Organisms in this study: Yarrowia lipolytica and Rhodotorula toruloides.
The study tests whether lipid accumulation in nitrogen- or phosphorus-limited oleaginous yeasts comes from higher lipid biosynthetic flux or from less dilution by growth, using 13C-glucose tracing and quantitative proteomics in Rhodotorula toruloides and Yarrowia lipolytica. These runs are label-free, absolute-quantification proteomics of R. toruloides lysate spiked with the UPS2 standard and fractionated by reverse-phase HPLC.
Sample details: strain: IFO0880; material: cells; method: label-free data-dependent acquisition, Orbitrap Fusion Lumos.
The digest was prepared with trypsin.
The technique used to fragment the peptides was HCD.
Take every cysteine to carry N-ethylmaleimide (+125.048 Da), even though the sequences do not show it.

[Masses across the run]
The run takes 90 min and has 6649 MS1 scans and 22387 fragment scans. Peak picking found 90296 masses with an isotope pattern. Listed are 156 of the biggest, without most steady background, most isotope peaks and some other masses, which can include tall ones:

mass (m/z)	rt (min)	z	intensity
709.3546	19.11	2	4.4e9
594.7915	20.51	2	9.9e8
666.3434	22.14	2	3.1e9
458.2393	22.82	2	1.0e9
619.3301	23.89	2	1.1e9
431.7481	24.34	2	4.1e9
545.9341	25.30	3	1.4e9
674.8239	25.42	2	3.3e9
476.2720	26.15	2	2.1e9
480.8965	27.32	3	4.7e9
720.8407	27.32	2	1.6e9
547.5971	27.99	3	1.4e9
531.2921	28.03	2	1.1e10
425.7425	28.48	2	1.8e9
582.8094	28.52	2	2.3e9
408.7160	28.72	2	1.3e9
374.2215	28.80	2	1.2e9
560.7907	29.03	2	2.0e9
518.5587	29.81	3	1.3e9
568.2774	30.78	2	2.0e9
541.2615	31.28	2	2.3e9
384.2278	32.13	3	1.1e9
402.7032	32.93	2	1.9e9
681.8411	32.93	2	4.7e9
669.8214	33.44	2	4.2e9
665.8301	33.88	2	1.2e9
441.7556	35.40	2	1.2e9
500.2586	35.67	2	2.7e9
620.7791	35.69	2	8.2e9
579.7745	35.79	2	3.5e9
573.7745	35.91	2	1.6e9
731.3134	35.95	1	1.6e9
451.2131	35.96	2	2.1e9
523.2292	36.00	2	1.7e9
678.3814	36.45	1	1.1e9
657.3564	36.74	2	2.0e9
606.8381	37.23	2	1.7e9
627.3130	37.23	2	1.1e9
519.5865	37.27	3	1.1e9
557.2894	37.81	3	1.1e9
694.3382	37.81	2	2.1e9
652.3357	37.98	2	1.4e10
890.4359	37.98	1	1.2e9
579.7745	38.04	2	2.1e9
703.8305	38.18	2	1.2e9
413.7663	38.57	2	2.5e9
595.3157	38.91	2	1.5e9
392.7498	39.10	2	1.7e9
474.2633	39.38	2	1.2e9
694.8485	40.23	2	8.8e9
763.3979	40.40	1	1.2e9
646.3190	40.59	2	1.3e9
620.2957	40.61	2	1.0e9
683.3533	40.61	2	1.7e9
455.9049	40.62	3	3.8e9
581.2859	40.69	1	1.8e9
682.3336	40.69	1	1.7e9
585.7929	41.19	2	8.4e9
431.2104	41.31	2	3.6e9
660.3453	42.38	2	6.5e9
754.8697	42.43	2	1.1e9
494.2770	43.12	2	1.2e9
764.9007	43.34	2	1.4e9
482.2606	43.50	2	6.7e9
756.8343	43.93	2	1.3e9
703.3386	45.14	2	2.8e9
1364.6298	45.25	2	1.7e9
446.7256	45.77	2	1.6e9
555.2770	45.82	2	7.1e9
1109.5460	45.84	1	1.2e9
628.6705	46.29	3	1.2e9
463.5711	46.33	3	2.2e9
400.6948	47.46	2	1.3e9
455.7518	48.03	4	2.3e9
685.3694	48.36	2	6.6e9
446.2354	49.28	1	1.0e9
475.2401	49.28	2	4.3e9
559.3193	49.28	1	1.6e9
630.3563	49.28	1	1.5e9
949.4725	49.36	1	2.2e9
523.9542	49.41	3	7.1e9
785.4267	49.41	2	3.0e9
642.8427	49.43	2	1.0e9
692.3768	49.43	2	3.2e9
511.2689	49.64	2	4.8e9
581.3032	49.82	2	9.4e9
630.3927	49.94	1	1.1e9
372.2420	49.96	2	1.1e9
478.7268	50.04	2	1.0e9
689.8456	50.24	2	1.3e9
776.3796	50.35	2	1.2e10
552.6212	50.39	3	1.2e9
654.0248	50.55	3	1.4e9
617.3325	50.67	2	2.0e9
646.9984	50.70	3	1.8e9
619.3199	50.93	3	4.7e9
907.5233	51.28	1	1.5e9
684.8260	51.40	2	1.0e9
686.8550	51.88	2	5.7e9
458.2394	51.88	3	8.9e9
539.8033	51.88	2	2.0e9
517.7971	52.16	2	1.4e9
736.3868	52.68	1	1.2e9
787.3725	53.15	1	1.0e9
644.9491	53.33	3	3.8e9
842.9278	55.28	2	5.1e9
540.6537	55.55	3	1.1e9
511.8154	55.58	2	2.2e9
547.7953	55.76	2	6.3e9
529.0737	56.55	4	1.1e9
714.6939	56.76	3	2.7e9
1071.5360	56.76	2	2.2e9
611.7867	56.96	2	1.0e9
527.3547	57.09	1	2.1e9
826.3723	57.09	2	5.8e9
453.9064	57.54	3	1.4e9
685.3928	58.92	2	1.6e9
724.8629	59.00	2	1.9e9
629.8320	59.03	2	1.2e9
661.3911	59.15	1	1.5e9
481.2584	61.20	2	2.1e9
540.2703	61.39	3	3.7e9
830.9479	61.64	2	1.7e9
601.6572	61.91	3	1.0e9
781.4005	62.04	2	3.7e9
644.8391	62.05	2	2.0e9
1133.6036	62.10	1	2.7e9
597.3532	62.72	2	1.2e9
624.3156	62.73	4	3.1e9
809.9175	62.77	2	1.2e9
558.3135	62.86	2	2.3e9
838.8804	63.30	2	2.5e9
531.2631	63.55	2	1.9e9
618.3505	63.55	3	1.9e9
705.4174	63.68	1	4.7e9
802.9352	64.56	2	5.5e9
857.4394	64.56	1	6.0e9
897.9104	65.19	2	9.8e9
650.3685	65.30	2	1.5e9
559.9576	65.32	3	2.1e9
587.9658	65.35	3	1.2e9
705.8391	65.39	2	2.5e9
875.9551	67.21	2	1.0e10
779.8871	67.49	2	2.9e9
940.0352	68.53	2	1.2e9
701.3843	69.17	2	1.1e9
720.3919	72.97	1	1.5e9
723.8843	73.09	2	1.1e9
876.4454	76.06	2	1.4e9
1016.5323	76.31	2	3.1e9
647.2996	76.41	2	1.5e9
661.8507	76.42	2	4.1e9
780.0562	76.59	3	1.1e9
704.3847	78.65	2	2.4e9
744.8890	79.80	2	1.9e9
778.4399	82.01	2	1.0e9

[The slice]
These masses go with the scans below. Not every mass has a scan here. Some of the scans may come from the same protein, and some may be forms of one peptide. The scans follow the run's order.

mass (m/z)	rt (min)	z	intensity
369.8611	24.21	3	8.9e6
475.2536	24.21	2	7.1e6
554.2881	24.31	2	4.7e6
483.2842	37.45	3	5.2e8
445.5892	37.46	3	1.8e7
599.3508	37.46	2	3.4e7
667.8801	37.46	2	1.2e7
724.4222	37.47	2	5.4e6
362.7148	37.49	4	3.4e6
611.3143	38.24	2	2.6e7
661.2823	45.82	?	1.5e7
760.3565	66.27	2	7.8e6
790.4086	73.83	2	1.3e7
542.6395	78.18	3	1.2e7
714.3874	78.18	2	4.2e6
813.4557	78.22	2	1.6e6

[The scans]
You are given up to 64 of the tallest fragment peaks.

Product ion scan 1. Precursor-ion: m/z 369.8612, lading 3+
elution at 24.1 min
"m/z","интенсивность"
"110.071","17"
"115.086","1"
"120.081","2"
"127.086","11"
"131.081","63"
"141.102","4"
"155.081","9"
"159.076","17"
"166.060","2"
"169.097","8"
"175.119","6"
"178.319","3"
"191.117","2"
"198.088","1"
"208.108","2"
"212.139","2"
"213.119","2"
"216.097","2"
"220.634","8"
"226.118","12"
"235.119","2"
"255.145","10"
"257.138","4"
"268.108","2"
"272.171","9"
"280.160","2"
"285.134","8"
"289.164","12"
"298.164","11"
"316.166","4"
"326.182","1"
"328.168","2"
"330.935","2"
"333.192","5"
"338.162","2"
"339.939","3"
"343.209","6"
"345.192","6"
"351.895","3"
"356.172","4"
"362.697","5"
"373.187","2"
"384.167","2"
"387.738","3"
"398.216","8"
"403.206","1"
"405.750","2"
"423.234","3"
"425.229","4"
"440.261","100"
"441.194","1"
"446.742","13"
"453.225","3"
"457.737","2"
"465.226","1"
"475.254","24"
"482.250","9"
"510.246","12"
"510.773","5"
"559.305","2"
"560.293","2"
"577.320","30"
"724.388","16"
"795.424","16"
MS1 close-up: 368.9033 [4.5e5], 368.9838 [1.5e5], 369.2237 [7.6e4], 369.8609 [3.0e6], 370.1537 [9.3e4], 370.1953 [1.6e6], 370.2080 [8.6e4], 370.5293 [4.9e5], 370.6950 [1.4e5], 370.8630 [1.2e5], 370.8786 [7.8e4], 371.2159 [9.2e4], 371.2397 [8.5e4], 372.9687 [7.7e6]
Peaks accounted for: [(175.12, "y1 +R"), (272.17, "y2 +P"), (343.21, "y3 +A"), (440.26, "y4 +P"), (220.63, "y4^2"), (577.32, "y5 +H"), (289.16, "y5^2"), (724.39, "y6 +F"), (362.70, "y6^2"), (795.42, "y7 +A"), (398.22, "y7^2"), (446.74, "y8^2 +P"), (298.16, "y8^3"), (475.25, "y9^2 +G"), (510.77, "y10^2 +A"), (159.08, "b2 +SA"), (216.10, "b3 +G"), (255.15, "y2-17"), (326.18, "y3-17"), (423.23, "y4-17"), (560.29, "y5-17"), (198.09, "b3-18"), (131.08, "a2"), (127.09, "int GP-28"), (141.10, "int PA-28"), (155.08, "int GP"), (169.10, "int PA"), (226.12, "int AGP"), (235.12, "int HP"), (257.14, "int FH-28"), (285.13, "int FH"), (316.17, "int PAF"), (356.17, "int AFH"), (373.19, "int GPAF"), (403.21, "int HPAP"), (453.23, "int PAFH"), (110.07, "imm H"), (120.08, "imm F")]
What it could be:
  SAGPAFHPAPR (0.99)
From: Glycoside hydrolase, family 5 (Rt10032_c08g3677, A0A511KH10)

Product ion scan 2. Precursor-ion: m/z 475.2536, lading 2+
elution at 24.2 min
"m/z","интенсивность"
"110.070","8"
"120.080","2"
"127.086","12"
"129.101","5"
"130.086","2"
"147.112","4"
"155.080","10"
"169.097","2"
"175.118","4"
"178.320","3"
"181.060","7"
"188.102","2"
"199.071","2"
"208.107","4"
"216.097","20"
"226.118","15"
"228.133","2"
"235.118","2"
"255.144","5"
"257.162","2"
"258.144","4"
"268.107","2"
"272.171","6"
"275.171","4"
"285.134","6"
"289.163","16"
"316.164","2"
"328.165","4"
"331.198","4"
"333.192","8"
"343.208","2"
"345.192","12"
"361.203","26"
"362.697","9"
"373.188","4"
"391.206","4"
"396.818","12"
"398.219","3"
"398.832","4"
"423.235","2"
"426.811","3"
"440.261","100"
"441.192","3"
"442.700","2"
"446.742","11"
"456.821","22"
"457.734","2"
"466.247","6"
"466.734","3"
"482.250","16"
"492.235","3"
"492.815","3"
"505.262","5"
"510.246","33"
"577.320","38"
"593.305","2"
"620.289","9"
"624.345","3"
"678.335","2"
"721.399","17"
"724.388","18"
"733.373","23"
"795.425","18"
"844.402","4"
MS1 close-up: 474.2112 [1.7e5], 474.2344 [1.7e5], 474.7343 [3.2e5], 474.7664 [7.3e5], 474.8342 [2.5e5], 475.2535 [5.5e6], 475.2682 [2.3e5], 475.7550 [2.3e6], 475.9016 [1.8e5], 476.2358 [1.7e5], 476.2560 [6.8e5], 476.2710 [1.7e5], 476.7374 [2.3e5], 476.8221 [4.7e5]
Against scan 1, this peptide measures about 158.07 Da lighter. The two peak together, so the shorter may have broken off the longer in the ion source. Shared peaks include that scan's y4, y5, y5^2, y6, y6^2, y7, y7^2 and y8^2.
Peaks accounted for: [(175.12, "y1 +R"), (272.17, "y2 +P"), (343.21, "y3 +A"), (440.26, "y4 +P"), (577.32, "y5 +H"), (289.16, "y5^2"), (724.39, "y6 +F"), (362.70, "y6^2"), (795.43, "y7 +A"), (398.22, "y7^2"), (446.74, "y8^2 +P"), (155.08, "b2 +GP"), (226.12, "b3 +A"), (373.19, "b4 +F"), (510.25, "b5 +H"), (678.34, "b7 +PA"), (255.14, "y2-17"), (423.24, "y4-17"), (208.11, "b3-18"), (492.24, "b5-18"), (127.09, "a2"), (345.19, "a4"), (482.25, "a5"), (466.25, "precursor-18^2"), (169.10, "int PA"), (235.12, "int HP"), (285.13, "int FH"), (316.16, "int PAF"), (110.07, "imm H"), (120.08, "imm F")]
What it could be:
  GPAFHPAPR (0.99)
From: Glycoside hydrolase, family 5 (Rt10032_c08g3677, A0A511KH10)

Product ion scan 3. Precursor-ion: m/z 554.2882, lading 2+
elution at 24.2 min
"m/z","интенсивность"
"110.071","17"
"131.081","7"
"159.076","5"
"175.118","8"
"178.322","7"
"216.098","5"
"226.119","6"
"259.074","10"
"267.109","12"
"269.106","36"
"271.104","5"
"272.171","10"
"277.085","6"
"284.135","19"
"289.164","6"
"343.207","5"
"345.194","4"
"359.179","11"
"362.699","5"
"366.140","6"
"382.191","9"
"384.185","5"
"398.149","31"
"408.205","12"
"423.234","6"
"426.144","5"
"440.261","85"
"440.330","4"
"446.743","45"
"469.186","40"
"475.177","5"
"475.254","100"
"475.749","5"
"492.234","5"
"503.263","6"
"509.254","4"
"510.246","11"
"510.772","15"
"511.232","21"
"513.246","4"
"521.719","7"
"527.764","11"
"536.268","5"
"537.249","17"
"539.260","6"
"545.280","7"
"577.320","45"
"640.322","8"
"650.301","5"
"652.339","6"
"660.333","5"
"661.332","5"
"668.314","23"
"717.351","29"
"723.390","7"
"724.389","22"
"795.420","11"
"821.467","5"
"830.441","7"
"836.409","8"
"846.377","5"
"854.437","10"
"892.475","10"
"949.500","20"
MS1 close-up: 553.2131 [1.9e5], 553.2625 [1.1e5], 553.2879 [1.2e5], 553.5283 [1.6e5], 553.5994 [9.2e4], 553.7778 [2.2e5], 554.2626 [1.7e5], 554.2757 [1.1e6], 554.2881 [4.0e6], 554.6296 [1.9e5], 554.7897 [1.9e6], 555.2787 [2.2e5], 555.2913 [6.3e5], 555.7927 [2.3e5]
The same neutral mass as scan 1, in a different charge state and at about the same time. Shared peaks include scan 1's y5, y5^2, y6, y6^2, y7, y8^2, y9^2 and y10^2.
Peaks accounted for: [(175.12, "y1 +R"), (272.17, "y2 +P"), (343.21, "y3 +A"), (440.26, "y4 +P"), (577.32, "y5 +H"), (289.16, "y5^2"), (724.39, "y6 +F"), (362.70, "y6^2"), (795.42, "y7 +A"), (892.48, "y8 +P"), (446.74, "y8^2"), (949.50, "y9 +G"), (475.25, "y9^2"), (510.77, "y10^2 +A"), (159.08, "b2 +SA"), (216.10, "b3 +G"), (384.19, "b5 +PA"), (668.31, "b7 +FH"), (836.41, "b9 +PA"), (423.23, "y4-17"), (513.25, "b6-18"), (650.30, "b7-18"), (131.08, "a2"), (640.32, "a7"), (545.28, "precursor-18^2"), (226.12, "int AGP"), (110.07, "imm H")]
What it could be:
  SAGPAFHPAPR (0.99)
From: Glycoside hydrolase, family 5 (Rt10032_c08g3677, A0A511KH10)

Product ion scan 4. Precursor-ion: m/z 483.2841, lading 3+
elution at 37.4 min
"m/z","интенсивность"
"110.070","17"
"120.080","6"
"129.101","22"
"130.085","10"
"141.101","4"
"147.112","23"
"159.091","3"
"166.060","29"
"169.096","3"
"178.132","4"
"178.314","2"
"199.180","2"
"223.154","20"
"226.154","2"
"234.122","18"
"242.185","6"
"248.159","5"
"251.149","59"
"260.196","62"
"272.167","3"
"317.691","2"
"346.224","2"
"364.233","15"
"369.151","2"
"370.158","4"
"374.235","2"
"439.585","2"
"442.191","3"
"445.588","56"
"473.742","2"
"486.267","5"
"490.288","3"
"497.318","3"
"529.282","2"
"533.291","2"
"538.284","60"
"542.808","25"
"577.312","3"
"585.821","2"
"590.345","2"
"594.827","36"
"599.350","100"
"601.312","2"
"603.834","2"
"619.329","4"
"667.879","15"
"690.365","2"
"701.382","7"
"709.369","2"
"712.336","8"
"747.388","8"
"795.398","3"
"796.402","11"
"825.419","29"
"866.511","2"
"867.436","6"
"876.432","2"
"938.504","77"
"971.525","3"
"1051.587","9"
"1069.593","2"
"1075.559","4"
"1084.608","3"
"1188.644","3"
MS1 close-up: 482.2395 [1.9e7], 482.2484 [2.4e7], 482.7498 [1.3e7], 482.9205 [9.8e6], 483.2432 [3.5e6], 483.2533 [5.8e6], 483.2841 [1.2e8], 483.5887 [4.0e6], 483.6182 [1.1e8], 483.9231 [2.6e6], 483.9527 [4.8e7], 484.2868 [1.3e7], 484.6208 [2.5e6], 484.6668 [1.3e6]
Peaks accounted for: [(147.11, "y1 +K"), (260.20, "y2 +L"), (533.29, "y5 +TGD"), (701.38, "y7 +PA"), (971.53, "y9 +NR"), (486.27, "y9^2"), (1084.61, "y10 +L"), (542.81, "y10^2"), (599.35, "y11^2 +L"), (667.88, "y12^2 +H"), (445.59, "y12^3"), (251.15, "b2 +IH"), (364.23, "b3 +L"), (374.24, "b6^2 +LNR"), (1188.64, "b11"), (594.83, "b11^2"), (129.10, "y1-18"), (130.09, "y1-17"), (242.19, "y2-18"), (590.35, "y11-18^2"), (346.22, "b3-18"), (585.82, "b11-18^2"), (223.15, "a2"), (141.10, "int PA-28"), (169.10, "int PA"), (442.19, "int PATGD"), (497.32, "int LLNR"), (110.07, "imm H")]
What it could be:
  IHLLNRPATGDLK (0.99)
From: RHTO0S29e00496g1_1 (RHTO0S_29e00496g, A0A061BNS3)

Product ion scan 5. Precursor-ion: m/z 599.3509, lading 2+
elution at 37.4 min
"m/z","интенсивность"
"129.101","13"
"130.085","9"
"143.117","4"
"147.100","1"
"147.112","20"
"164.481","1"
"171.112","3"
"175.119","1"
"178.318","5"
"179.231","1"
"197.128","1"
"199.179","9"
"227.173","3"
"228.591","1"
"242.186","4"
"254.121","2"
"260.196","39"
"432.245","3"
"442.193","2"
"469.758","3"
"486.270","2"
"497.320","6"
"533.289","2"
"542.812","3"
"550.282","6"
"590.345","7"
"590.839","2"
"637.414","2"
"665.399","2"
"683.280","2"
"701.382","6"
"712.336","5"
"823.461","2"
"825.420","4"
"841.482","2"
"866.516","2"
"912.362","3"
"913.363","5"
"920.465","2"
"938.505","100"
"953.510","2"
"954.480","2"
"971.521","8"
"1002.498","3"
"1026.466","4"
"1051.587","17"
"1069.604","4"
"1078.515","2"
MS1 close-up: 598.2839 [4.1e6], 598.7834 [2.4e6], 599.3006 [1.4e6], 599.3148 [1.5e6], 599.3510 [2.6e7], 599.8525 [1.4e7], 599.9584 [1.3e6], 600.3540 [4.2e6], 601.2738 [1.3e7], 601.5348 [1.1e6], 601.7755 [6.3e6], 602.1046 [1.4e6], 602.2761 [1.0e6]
Relative to scan 4, the neutral mass is about 250.14 Da lighter. The two peak together, so the shorter may have broken off the longer in the ion source. Shared peaks include that scan's y1, y2, y5, y7, y9, y9^2 and y10^2. Shifted by that mass, divided by the ion's charge: scan 4's b11 to 938.51 (b9 here), b11^2 to 469.76 (b9^2 here).
Peaks accounted for: [(147.11, "y1 +K"), (260.20, "y2 +L"), (432.25, "y4 +GD"), (533.29, "y5 +T"), (701.38, "y7 +PA"), (971.52, "y9 +NR"), (486.27, "y9^2"), (542.81, "y10^2 +L"), (227.17, "b2 +LL"), (497.32, "b4 +NR"), (665.40, "b6 +PA"), (938.51, "b9 +TGD"), (469.76, "b9^2"), (1051.59, "b10 +L"), (129.10, "y1-18"), (130.09, "y1-17"), (242.19, "y2-18"), (953.51, "y9-18"), (199.18, "a2"), (637.41, "a6"), (590.35, "precursor-18^2"), (590.84, "precursor-17^2"), (442.19, "int PATGD")]
What it could be:
  LLNRPATGDLK (0.99)
From: RHTO0S29e00496g1_1 (RHTO0S_29e00496g, A0A061BNS3)

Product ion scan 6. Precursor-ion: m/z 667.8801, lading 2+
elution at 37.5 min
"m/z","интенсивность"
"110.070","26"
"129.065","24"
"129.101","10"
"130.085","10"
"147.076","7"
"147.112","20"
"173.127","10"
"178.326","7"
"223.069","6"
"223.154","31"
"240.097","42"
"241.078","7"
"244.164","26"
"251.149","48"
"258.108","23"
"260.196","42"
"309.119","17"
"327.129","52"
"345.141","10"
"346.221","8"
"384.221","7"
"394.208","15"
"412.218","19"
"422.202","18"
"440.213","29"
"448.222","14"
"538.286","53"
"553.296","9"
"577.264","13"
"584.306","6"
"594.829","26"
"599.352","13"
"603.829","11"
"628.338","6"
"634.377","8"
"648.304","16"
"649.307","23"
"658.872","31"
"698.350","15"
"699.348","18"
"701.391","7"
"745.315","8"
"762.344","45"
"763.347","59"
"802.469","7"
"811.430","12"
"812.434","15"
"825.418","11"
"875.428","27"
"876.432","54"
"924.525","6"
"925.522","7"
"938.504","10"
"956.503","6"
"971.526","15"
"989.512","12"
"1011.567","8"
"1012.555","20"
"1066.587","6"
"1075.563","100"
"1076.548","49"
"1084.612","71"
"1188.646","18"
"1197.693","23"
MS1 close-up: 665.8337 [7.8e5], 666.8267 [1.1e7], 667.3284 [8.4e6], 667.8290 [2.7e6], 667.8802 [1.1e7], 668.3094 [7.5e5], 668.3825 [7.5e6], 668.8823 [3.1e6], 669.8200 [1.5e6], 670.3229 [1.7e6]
Relative to scan 4, this peptide measures about 113.08 Da lighter. The two peak together, so the shorter may have broken off the longer in the ion source. Shared peaks include scan 4's y1, y2, y7, y9, y10 and y11^2. Moved by the same mass, divided by the ion's charge: scan 4's b3 to 251.15 (b2 here), b11 to 1075.56 (b10 here), b11^2 to 538.29 (b10^2 here).
Peaks accounted for: [(147.11, "y1 +K"), (260.20, "y2 +L"), (701.39, "y7"), (971.53, "y9 +NR"), (1084.61, "y10 +L"), (1197.69, "y11 +L"), (599.35, "y11^2"), (251.15, "b2 +HL"), (634.38, "b5 +LNR"), (802.47, "b7 +PA"), (1075.56, "b10 +TGD"), (538.29, "b10^2"), (1188.65, "b11 +L"), (594.83, "b11^2"), (129.10, "y1-18"), (130.09, "y1-17"), (1066.59, "y10-18"), (346.22, "b3-18"), (223.15, "a2"), (658.87, "precursor-18^2"), (345.14, "int ATGD"), (110.07, "imm H")]
What it could be:
  HLLNRPATGDLK (0.99)
From: RHTO0S29e00496g1_1 (RHTO0S_29e00496g, A0A061BNS3)

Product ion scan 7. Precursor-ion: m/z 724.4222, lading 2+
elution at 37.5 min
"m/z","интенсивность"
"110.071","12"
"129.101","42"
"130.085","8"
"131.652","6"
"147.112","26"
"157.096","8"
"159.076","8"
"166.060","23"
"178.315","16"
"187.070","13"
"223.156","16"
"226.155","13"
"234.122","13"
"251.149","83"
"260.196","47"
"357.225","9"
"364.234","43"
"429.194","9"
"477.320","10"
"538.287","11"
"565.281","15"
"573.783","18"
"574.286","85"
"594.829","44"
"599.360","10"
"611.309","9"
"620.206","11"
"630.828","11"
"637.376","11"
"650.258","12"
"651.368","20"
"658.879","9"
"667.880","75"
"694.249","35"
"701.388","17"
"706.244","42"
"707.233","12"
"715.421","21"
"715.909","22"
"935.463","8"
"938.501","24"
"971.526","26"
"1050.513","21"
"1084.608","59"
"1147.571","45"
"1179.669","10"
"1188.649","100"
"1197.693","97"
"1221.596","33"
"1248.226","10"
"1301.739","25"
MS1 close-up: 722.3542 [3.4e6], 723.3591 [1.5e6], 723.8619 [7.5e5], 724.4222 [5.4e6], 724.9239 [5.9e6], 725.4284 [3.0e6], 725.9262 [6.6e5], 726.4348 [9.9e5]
The same neutral mass as scan 4, at another charge and at about the same time. Shared peaks include that scan's b11^2, y1, y2, y7, y9, y10, y11^2 and y12^2.
Peaks accounted for: [(147.11, "y1 +K"), (260.20, "y2 +L"), (701.39, "y7"), (971.53, "y9 +NR"), (1084.61, "y10 +L"), (1197.69, "y11 +L"), (599.36, "y11^2"), (667.88, "y12^2 +H"), (251.15, "b2 +IH"), (364.23, "b3 +L"), (477.32, "b4 +L"), (1188.65, "b11"), (594.83, "b11^2"), (1301.74, "b12 +L"), (651.37, "b12^2"), (129.10, "y1-18"), (130.09, "y1-17"), (1179.67, "y11-18"), (658.88, "y12-18^2"), (223.16, "a2"), (715.42, "precursor-18^2"), (715.91, "precursor-17^2"), (159.08, "int TG"), (110.07, "imm H")]
What it could be:
  IHLLNRPATGDLK (0.99)
From: RHTO0S29e00496g1_1 (RHTO0S_29e00496g, A0A061BNS3)

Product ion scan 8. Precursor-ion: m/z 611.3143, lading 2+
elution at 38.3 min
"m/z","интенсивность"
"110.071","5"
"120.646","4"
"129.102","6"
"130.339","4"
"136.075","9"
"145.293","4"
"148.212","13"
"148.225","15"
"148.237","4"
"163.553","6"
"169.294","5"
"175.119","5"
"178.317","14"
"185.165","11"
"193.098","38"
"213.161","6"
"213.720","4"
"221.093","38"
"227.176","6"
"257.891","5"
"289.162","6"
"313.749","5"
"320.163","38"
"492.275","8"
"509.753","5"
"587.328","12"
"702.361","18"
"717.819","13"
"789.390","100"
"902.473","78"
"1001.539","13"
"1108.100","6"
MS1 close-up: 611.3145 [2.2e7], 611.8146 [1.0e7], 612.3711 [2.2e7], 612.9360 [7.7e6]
Peaks accounted for: [(175.12, "y1 +R"), (289.16, "y2 +N"), (587.33, "y5 +QAV"), (702.36, "y6 +D"), (789.39, "y7 +S"), (902.47, "y8 +L"), (1001.54, "y9 +V"), (221.09, "b2 +GY"), (320.16, "b3 +V"), (492.28, "y9-18^2"), (193.10, "a2"), (185.17, "int VL-28"), (213.16, "int VL"), (136.08, "imm Y")]
What it could be:
  GYVLSDQAVNR (0.99)
From: RHTO0S06e07778g2_1 (RHTO0S_06e07778g, A0A061AW83)

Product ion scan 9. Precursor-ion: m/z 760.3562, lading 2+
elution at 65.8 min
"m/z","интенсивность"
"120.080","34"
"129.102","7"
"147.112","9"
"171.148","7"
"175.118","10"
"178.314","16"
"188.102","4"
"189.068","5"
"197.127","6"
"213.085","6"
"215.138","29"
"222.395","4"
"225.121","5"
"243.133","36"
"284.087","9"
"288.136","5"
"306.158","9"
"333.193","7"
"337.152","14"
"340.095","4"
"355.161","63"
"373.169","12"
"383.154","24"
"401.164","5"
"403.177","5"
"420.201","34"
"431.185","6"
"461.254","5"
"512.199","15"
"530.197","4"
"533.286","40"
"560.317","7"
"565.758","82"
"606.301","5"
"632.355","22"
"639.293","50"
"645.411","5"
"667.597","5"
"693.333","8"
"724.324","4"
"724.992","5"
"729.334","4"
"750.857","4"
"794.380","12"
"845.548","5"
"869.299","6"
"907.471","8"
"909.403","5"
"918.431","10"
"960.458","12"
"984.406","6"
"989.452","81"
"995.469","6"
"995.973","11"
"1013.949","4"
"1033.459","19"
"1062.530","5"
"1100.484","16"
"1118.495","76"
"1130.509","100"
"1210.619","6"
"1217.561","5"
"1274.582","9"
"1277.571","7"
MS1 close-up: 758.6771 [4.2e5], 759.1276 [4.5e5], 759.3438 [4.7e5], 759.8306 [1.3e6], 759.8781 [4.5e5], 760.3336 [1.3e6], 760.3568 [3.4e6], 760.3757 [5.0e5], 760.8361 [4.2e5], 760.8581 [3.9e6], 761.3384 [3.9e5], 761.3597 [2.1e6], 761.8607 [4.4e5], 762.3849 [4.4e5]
Peaks accounted for: [(147.11, "y1 +K"), (333.19, "y2 +W"), (461.25, "y3 +Q"), (560.32, "y4 +V"), (918.43, "y7 +END"), (1033.46, "y8 +D"), (1130.51, "y9 +P"), (565.76, "y9^2"), (1277.57, "y10 +F"), (639.29, "y10^2"), (243.13, "b2 +EL"), (129.10, "y1-18"), (225.12, "b2-18"), (215.14, "a2"), (120.08, "imm F")]
What it could be:
  ELFPDENDVQWK (0.99)
From: BY PROTMAP: gi|472587278|gb|EMS24777.1| long-chain acyl-CoA synthetase [Rhodosporidium toruloides NP11] gi|647401205|emb|CDR47287.1| RHTO0S14e01618g1_1 [Rhodosporidium toruloides] (FGENESH: predicted gene_2.567, A0A0K3CA61)

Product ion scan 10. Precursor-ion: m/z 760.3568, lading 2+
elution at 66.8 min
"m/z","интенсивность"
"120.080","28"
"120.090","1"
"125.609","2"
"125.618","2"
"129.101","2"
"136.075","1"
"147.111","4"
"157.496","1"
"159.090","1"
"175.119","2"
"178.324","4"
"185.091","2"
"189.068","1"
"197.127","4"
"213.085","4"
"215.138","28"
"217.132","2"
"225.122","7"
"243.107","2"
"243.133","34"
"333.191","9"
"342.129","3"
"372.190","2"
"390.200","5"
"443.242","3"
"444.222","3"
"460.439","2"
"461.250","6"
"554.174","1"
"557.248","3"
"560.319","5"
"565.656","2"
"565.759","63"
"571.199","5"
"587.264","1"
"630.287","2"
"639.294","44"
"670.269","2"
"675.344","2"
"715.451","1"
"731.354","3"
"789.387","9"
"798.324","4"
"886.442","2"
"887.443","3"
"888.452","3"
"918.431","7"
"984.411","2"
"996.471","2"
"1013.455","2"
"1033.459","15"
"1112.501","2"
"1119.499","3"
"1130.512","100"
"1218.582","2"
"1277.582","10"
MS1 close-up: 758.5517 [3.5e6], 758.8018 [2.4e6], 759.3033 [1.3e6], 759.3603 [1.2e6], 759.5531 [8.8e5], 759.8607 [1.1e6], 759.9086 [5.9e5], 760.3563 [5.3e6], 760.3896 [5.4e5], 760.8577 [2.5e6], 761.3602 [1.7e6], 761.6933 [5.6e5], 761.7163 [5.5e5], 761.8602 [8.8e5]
The same precursor as scan 9. Shared peaks include that scan's y3, y4, y7, y8, y9, y9^2, y10 and y10^2.
Peaks accounted for: [(147.11, "y1 +K"), (333.19, "y2 +W"), (461.25, "y3 +Q"), (560.32, "y4 +V"), (675.34, "y5 +D"), (789.39, "y6 +N"), (918.43, "y7 +E"), (1033.46, "y8 +D"), (1130.51, "y9 +P"), (565.76, "y9^2"), (1277.58, "y10 +F"), (639.29, "y10^2"), (243.13, "b2 +EL"), (390.20, "b3 +F"), (129.10, "y1-18"), (443.24, "y3-18"), (444.22, "y3-17"), (1112.50, "y9-18"), (557.25, "y9-17^2"), (630.29, "y10-18^2"), (225.12, "b2-18"), (372.19, "b3-18"), (215.14, "a2"), (185.09, "int PD-28"), (213.09, "int PD"), (342.13, "int PDE"), (571.20, "int PDEND"), (670.27, "int PDENDV"), (120.08, "imm F"), (159.09, "imm W")]
What it could be:
  ELFPDENDVQWK (0.99)
From: BY PROTMAP: gi|472587278|gb|EMS24777.1| long-chain acyl-CoA synthetase [Rhodosporidium toruloides NP11] gi|647401205|emb|CDR47287.1| RHTO0S14e01618g1_1 [Rhodosporidium toruloides] (FGENESH: predicted gene_2.567, A0A0K3CA61)

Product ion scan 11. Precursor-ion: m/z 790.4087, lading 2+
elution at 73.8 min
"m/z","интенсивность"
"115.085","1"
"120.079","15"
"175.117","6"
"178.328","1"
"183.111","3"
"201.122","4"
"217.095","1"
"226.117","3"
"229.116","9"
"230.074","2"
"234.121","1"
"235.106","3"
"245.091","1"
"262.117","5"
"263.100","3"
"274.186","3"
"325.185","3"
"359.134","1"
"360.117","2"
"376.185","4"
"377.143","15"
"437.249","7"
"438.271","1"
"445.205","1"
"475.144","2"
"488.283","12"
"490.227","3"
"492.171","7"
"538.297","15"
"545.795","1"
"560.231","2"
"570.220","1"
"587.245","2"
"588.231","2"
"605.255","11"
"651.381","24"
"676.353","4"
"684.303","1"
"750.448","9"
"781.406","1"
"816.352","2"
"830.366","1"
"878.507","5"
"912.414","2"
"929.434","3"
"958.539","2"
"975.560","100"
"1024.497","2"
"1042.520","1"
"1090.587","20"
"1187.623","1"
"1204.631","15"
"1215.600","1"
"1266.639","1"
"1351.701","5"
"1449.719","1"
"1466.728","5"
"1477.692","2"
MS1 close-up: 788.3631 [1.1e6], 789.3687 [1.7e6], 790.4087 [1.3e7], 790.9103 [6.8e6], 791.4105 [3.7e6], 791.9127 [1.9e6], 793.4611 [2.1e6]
Peaks accounted for: [(175.12, "y1 +R"), (274.19, "y2 +V"), (437.25, "y3 +Y"), (538.30, "y4 +T"), (651.38, "y5 +L"), (750.45, "y6 +V"), (878.51, "y7 +Q"), (975.56, "y8 +P"), (488.28, "y8^2"), (1090.59, "y9 +D"), (545.80, "y9^2"), (1204.63, "y10 +N"), (1351.70, "y11 +F"), (676.35, "y11^2"), (1466.73, "y12 +D"), (229.12, "b2 +ID"), (376.19, "b3 +F"), (490.23, "b4 +N"), (605.26, "b5 +D"), (830.37, "b7 +PQ"), (929.43, "b8 +V"), (1042.52, "b9 +L"), (958.54, "y8-17"), (587.25, "b5-18"), (588.23, "b5-17"), (684.30, "b6-18"), (912.41, "b8-17"), (201.12, "a2"), (781.41, "precursor-18^2"), (226.12, "int PQ"), (230.07, "int ND"), (234.12, "int FN-28"), (235.11, "int DF-28"), (262.12, "int FN"), (263.10, "int DF"), (325.19, "int PQV"), (377.14, "int DFN"), (438.27, "int PQVL"), (492.17, "int DFND"), (120.08, "imm F")]
What it could be:
  IDFNDPQVLTYVR (0.99)
From: RHTO0S29e00496g1_1 (RHTO0S_29e00496g, A0A061BNS3)

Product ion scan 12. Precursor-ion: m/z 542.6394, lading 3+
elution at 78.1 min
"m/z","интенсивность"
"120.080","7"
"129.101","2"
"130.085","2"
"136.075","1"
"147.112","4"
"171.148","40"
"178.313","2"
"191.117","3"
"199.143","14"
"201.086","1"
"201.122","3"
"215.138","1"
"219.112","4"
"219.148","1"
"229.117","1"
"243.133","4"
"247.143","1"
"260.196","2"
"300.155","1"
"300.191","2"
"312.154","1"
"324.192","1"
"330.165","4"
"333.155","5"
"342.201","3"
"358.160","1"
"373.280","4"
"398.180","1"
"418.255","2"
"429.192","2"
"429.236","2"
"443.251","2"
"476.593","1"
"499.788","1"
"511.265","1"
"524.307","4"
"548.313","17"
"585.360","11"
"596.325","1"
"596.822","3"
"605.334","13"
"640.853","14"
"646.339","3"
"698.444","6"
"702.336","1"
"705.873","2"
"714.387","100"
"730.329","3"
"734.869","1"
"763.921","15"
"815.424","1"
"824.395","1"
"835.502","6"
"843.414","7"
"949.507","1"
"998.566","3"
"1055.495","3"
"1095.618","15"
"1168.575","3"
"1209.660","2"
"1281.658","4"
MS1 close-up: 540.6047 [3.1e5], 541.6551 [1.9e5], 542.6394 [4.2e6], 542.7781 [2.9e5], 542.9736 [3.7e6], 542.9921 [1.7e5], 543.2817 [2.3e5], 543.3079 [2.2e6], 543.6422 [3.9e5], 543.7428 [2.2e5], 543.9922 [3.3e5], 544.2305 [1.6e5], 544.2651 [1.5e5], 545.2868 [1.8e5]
Peaks accounted for: [(147.11, "y1 +K"), (260.20, "y2 +L"), (373.28, "y3 +L"), (585.36, "y5 +PD"), (698.44, "y6 +I"), (835.50, "y7 +H"), (418.26, "y7^2"), (998.57, "y8 +Y"), (499.79, "y8^2"), (1095.62, "y9 +P"), (548.31, "y9^2"), (1209.66, "y10 +N"), (605.33, "y10^2"), (640.85, "y11^2 +A"), (714.39, "y12^2 +F"), (476.59, "y12^3"), (763.92, "y13^2 +V"), (199.14, "b2 +VV"), (129.10, "y1-18"), (130.09, "y1-17"), (596.33, "y10-18^2"), (596.82, "y10-17^2"), (705.87, "y12-17^2"), (171.15, "a2"), (191.12, "int FA-28"), (201.12, "int DL-28"), (219.11, "int FA"), (219.15, "int VF-28"), (229.12, "int DL"), (247.14, "int VF"), (333.16, "int FAN"), (342.20, "int DLL"), (398.18, "int PYH"), (511.27, "int PYHI"), (120.08, "imm F"), (136.08, "imm Y")]
What it could be:
  VVFANPYHIPDLLK (0.99)
From: BY PROTMAP: gi|472587278|gb|EMS24777.1| long-chain acyl-CoA synthetase [Rhodosporidium toruloides NP11] gi|647401205|emb|CDR47287.1| RHTO0S14e01618g1_1 [Rhodosporidium toruloides] (FGENESH: predicted gene_2.567, A0A0K3CA61)

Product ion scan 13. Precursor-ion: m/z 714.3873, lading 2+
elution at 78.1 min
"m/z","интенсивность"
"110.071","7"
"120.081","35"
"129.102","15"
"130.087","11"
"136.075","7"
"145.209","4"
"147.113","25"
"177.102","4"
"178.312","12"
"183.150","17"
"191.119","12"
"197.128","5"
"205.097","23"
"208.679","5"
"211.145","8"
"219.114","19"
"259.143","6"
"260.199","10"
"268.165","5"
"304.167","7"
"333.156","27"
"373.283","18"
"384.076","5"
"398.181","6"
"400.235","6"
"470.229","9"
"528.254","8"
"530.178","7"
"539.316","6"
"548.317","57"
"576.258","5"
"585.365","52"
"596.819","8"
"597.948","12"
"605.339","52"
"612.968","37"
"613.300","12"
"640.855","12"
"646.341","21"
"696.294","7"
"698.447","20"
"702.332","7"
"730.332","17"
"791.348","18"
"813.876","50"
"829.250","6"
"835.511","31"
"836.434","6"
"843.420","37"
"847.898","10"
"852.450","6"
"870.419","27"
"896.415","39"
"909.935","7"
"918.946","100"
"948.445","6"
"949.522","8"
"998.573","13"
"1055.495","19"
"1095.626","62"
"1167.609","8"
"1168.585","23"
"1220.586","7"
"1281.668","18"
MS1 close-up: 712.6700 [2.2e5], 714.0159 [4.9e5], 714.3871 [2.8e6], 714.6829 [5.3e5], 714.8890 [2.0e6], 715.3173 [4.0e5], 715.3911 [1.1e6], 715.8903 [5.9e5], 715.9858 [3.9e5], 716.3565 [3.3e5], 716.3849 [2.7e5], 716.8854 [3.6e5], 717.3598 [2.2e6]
Relative to scan 12, the neutral mass is about 198.14 Da lighter. The two peak together, so the shorter may have broken off the longer in the ion source. Recurring here: scan 12's y5, y6, y7, y8, y9, y9^2, y10^2 and y11^2.
Peaks accounted for: [(147.11, "y1 +K"), (260.20, "y2 +L"), (373.28, "y3 +L"), (585.37, "y5 +PD"), (698.45, "y6 +I"), (835.51, "y7 +H"), (998.57, "y8 +Y"), (1095.63, "y9 +P"), (548.32, "y9^2"), (605.34, "y10^2 +N"), (640.86, "y11^2 +A"), (219.11, "b2 +FA"), (333.16, "b3 +N"), (730.33, "b6 +PYH"), (843.42, "b7 +I"), (1055.50, "b9 +PD"), (528.25, "b9^2"), (1168.59, "b10 +L"), (1281.67, "b11 +L"), (129.10, "y1-18"), (130.09, "y1-17"), (539.32, "y9-18^2"), (596.82, "y10-17^2"), (191.12, "a2"), (183.15, "int IP-28"), (211.15, "int IP"), (110.07, "imm H"), (120.08, "imm F"), (136.08, "imm Y")]
What it could be:
  FANPYHIPDLLK (0.99)
From: BY PROTMAP: gi|472587278|gb|EMS24777.1| long-chain acyl-CoA synthetase [Rhodosporidium toruloides NP11] gi|647401205|emb|CDR47287.1| RHTO0S14e01618g1_1 [Rhodosporidium toruloides] (FGENESH: predicted gene_2.567, A0A0K3CA61)

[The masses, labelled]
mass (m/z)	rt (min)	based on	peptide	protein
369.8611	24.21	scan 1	SAGPAFHPAPR	Glycoside hydrolase, family 5 (A0A511KH10)
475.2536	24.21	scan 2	GPAFHPAPR	Glycoside hydrolase, family 5 (A0A511KH10)
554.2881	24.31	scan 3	SAGPAFHPAPR	Glycoside hydrolase, family 5 (A0A511KH10)
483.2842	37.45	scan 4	IHLLNRPATGDLK	RHTO0S29e00496g1_1 (A0A061BNS3)
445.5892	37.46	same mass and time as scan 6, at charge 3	HLLNRPATGDLK	RHTO0S29e00496g1_1 (A0A061BNS3)
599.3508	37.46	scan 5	LLNRPATGDLK	RHTO0S29e00496g1_1 (A0A061BNS3)
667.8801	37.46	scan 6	HLLNRPATGDLK	RHTO0S29e00496g1_1 (A0A061BNS3)
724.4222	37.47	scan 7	IHLLNRPATGDLK	RHTO0S29e00496g1_1 (A0A061BNS3)
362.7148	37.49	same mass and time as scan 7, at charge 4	IHLLNRPATGDLK	RHTO0S29e00496g1_1 (A0A061BNS3)
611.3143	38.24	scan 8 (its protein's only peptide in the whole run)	GYVLSDQAVNR	RHTO0S06e07778g2_1 (A0A061AW83) (rests on one peptide)
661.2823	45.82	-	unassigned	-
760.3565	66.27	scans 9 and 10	ELFPDENDVQWK	BY PROTMAP: gi|472587278|gb|EMS24777.1| long-chain acyl-CoA synthetase [Rhodosporidium toruloides NP11] gi|647401205|emb|CDR47287.1| RHTO0S14e01618g1_1 [Rhodosporidium toruloides] (A0A0K3CA61)
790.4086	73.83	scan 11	IDFNDPQVLTYVR	RHTO0S29e00496g1_1 (A0A061BNS3)
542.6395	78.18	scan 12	VVFANPYHIPDLLK	BY PROTMAP: gi|472587278|gb|EMS24777.1| long-chain acyl-CoA synthetase [Rhodosporidium toruloides NP11] gi|647401205|emb|CDR47287.1| RHTO0S14e01618g1_1 [Rhodosporidium toruloides] (A0A0K3CA61)
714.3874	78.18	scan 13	FANPYHIPDLLK	BY PROTMAP: gi|472587278|gb|EMS24777.1| long-chain acyl-CoA synthetase [Rhodosporidium toruloides NP11] gi|647401205|emb|CDR47287.1| RHTO0S14e01618g1_1 [Rhodosporidium toruloides] (A0A0K3CA61)
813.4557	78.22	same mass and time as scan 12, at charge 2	VVFANPYHIPDLLK	BY PROTMAP: gi|472587278|gb|EMS24777.1| long-chain acyl-CoA synthetase [Rhodosporidium toruloides NP11] gi|647401205|emb|CDR47287.1| RHTO0S14e01618g1_1 [Rhodosporidium toruloides] (A0A0K3CA61)

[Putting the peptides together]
- Scans 1, 2 and 3: 2 peptides of Glycoside hydrolase, family 5 (Rt10032_c08g3677, A0A511KH10). These scans cover residues 482-492 of its 1389 residues.
- Scans 4, 5, 6, 7 and 11: 4 peptides of RHTO0S29e00496g1_1 (RHTO0S_29e00496g, A0A061BNS3). These scans cover residues 21-33 and 138-150 of its 186 residues.
- Scans 9, 10, 12 and 13: 3 peptides of BY PROTMAP: gi|472587278|gb|EMS24777.1| long-chain acyl-CoA synthetase [Rhodosporidium toruloides NP11] gi|647401205|emb|CDR47287.1| RHTO0S14e01618g1_1 [Rhodosporidium toruloides] (FGENESH: predicted gene_2.567, A0A0K3CA61). These scans cover residues 114-125 and 173-186 of its 699 residues.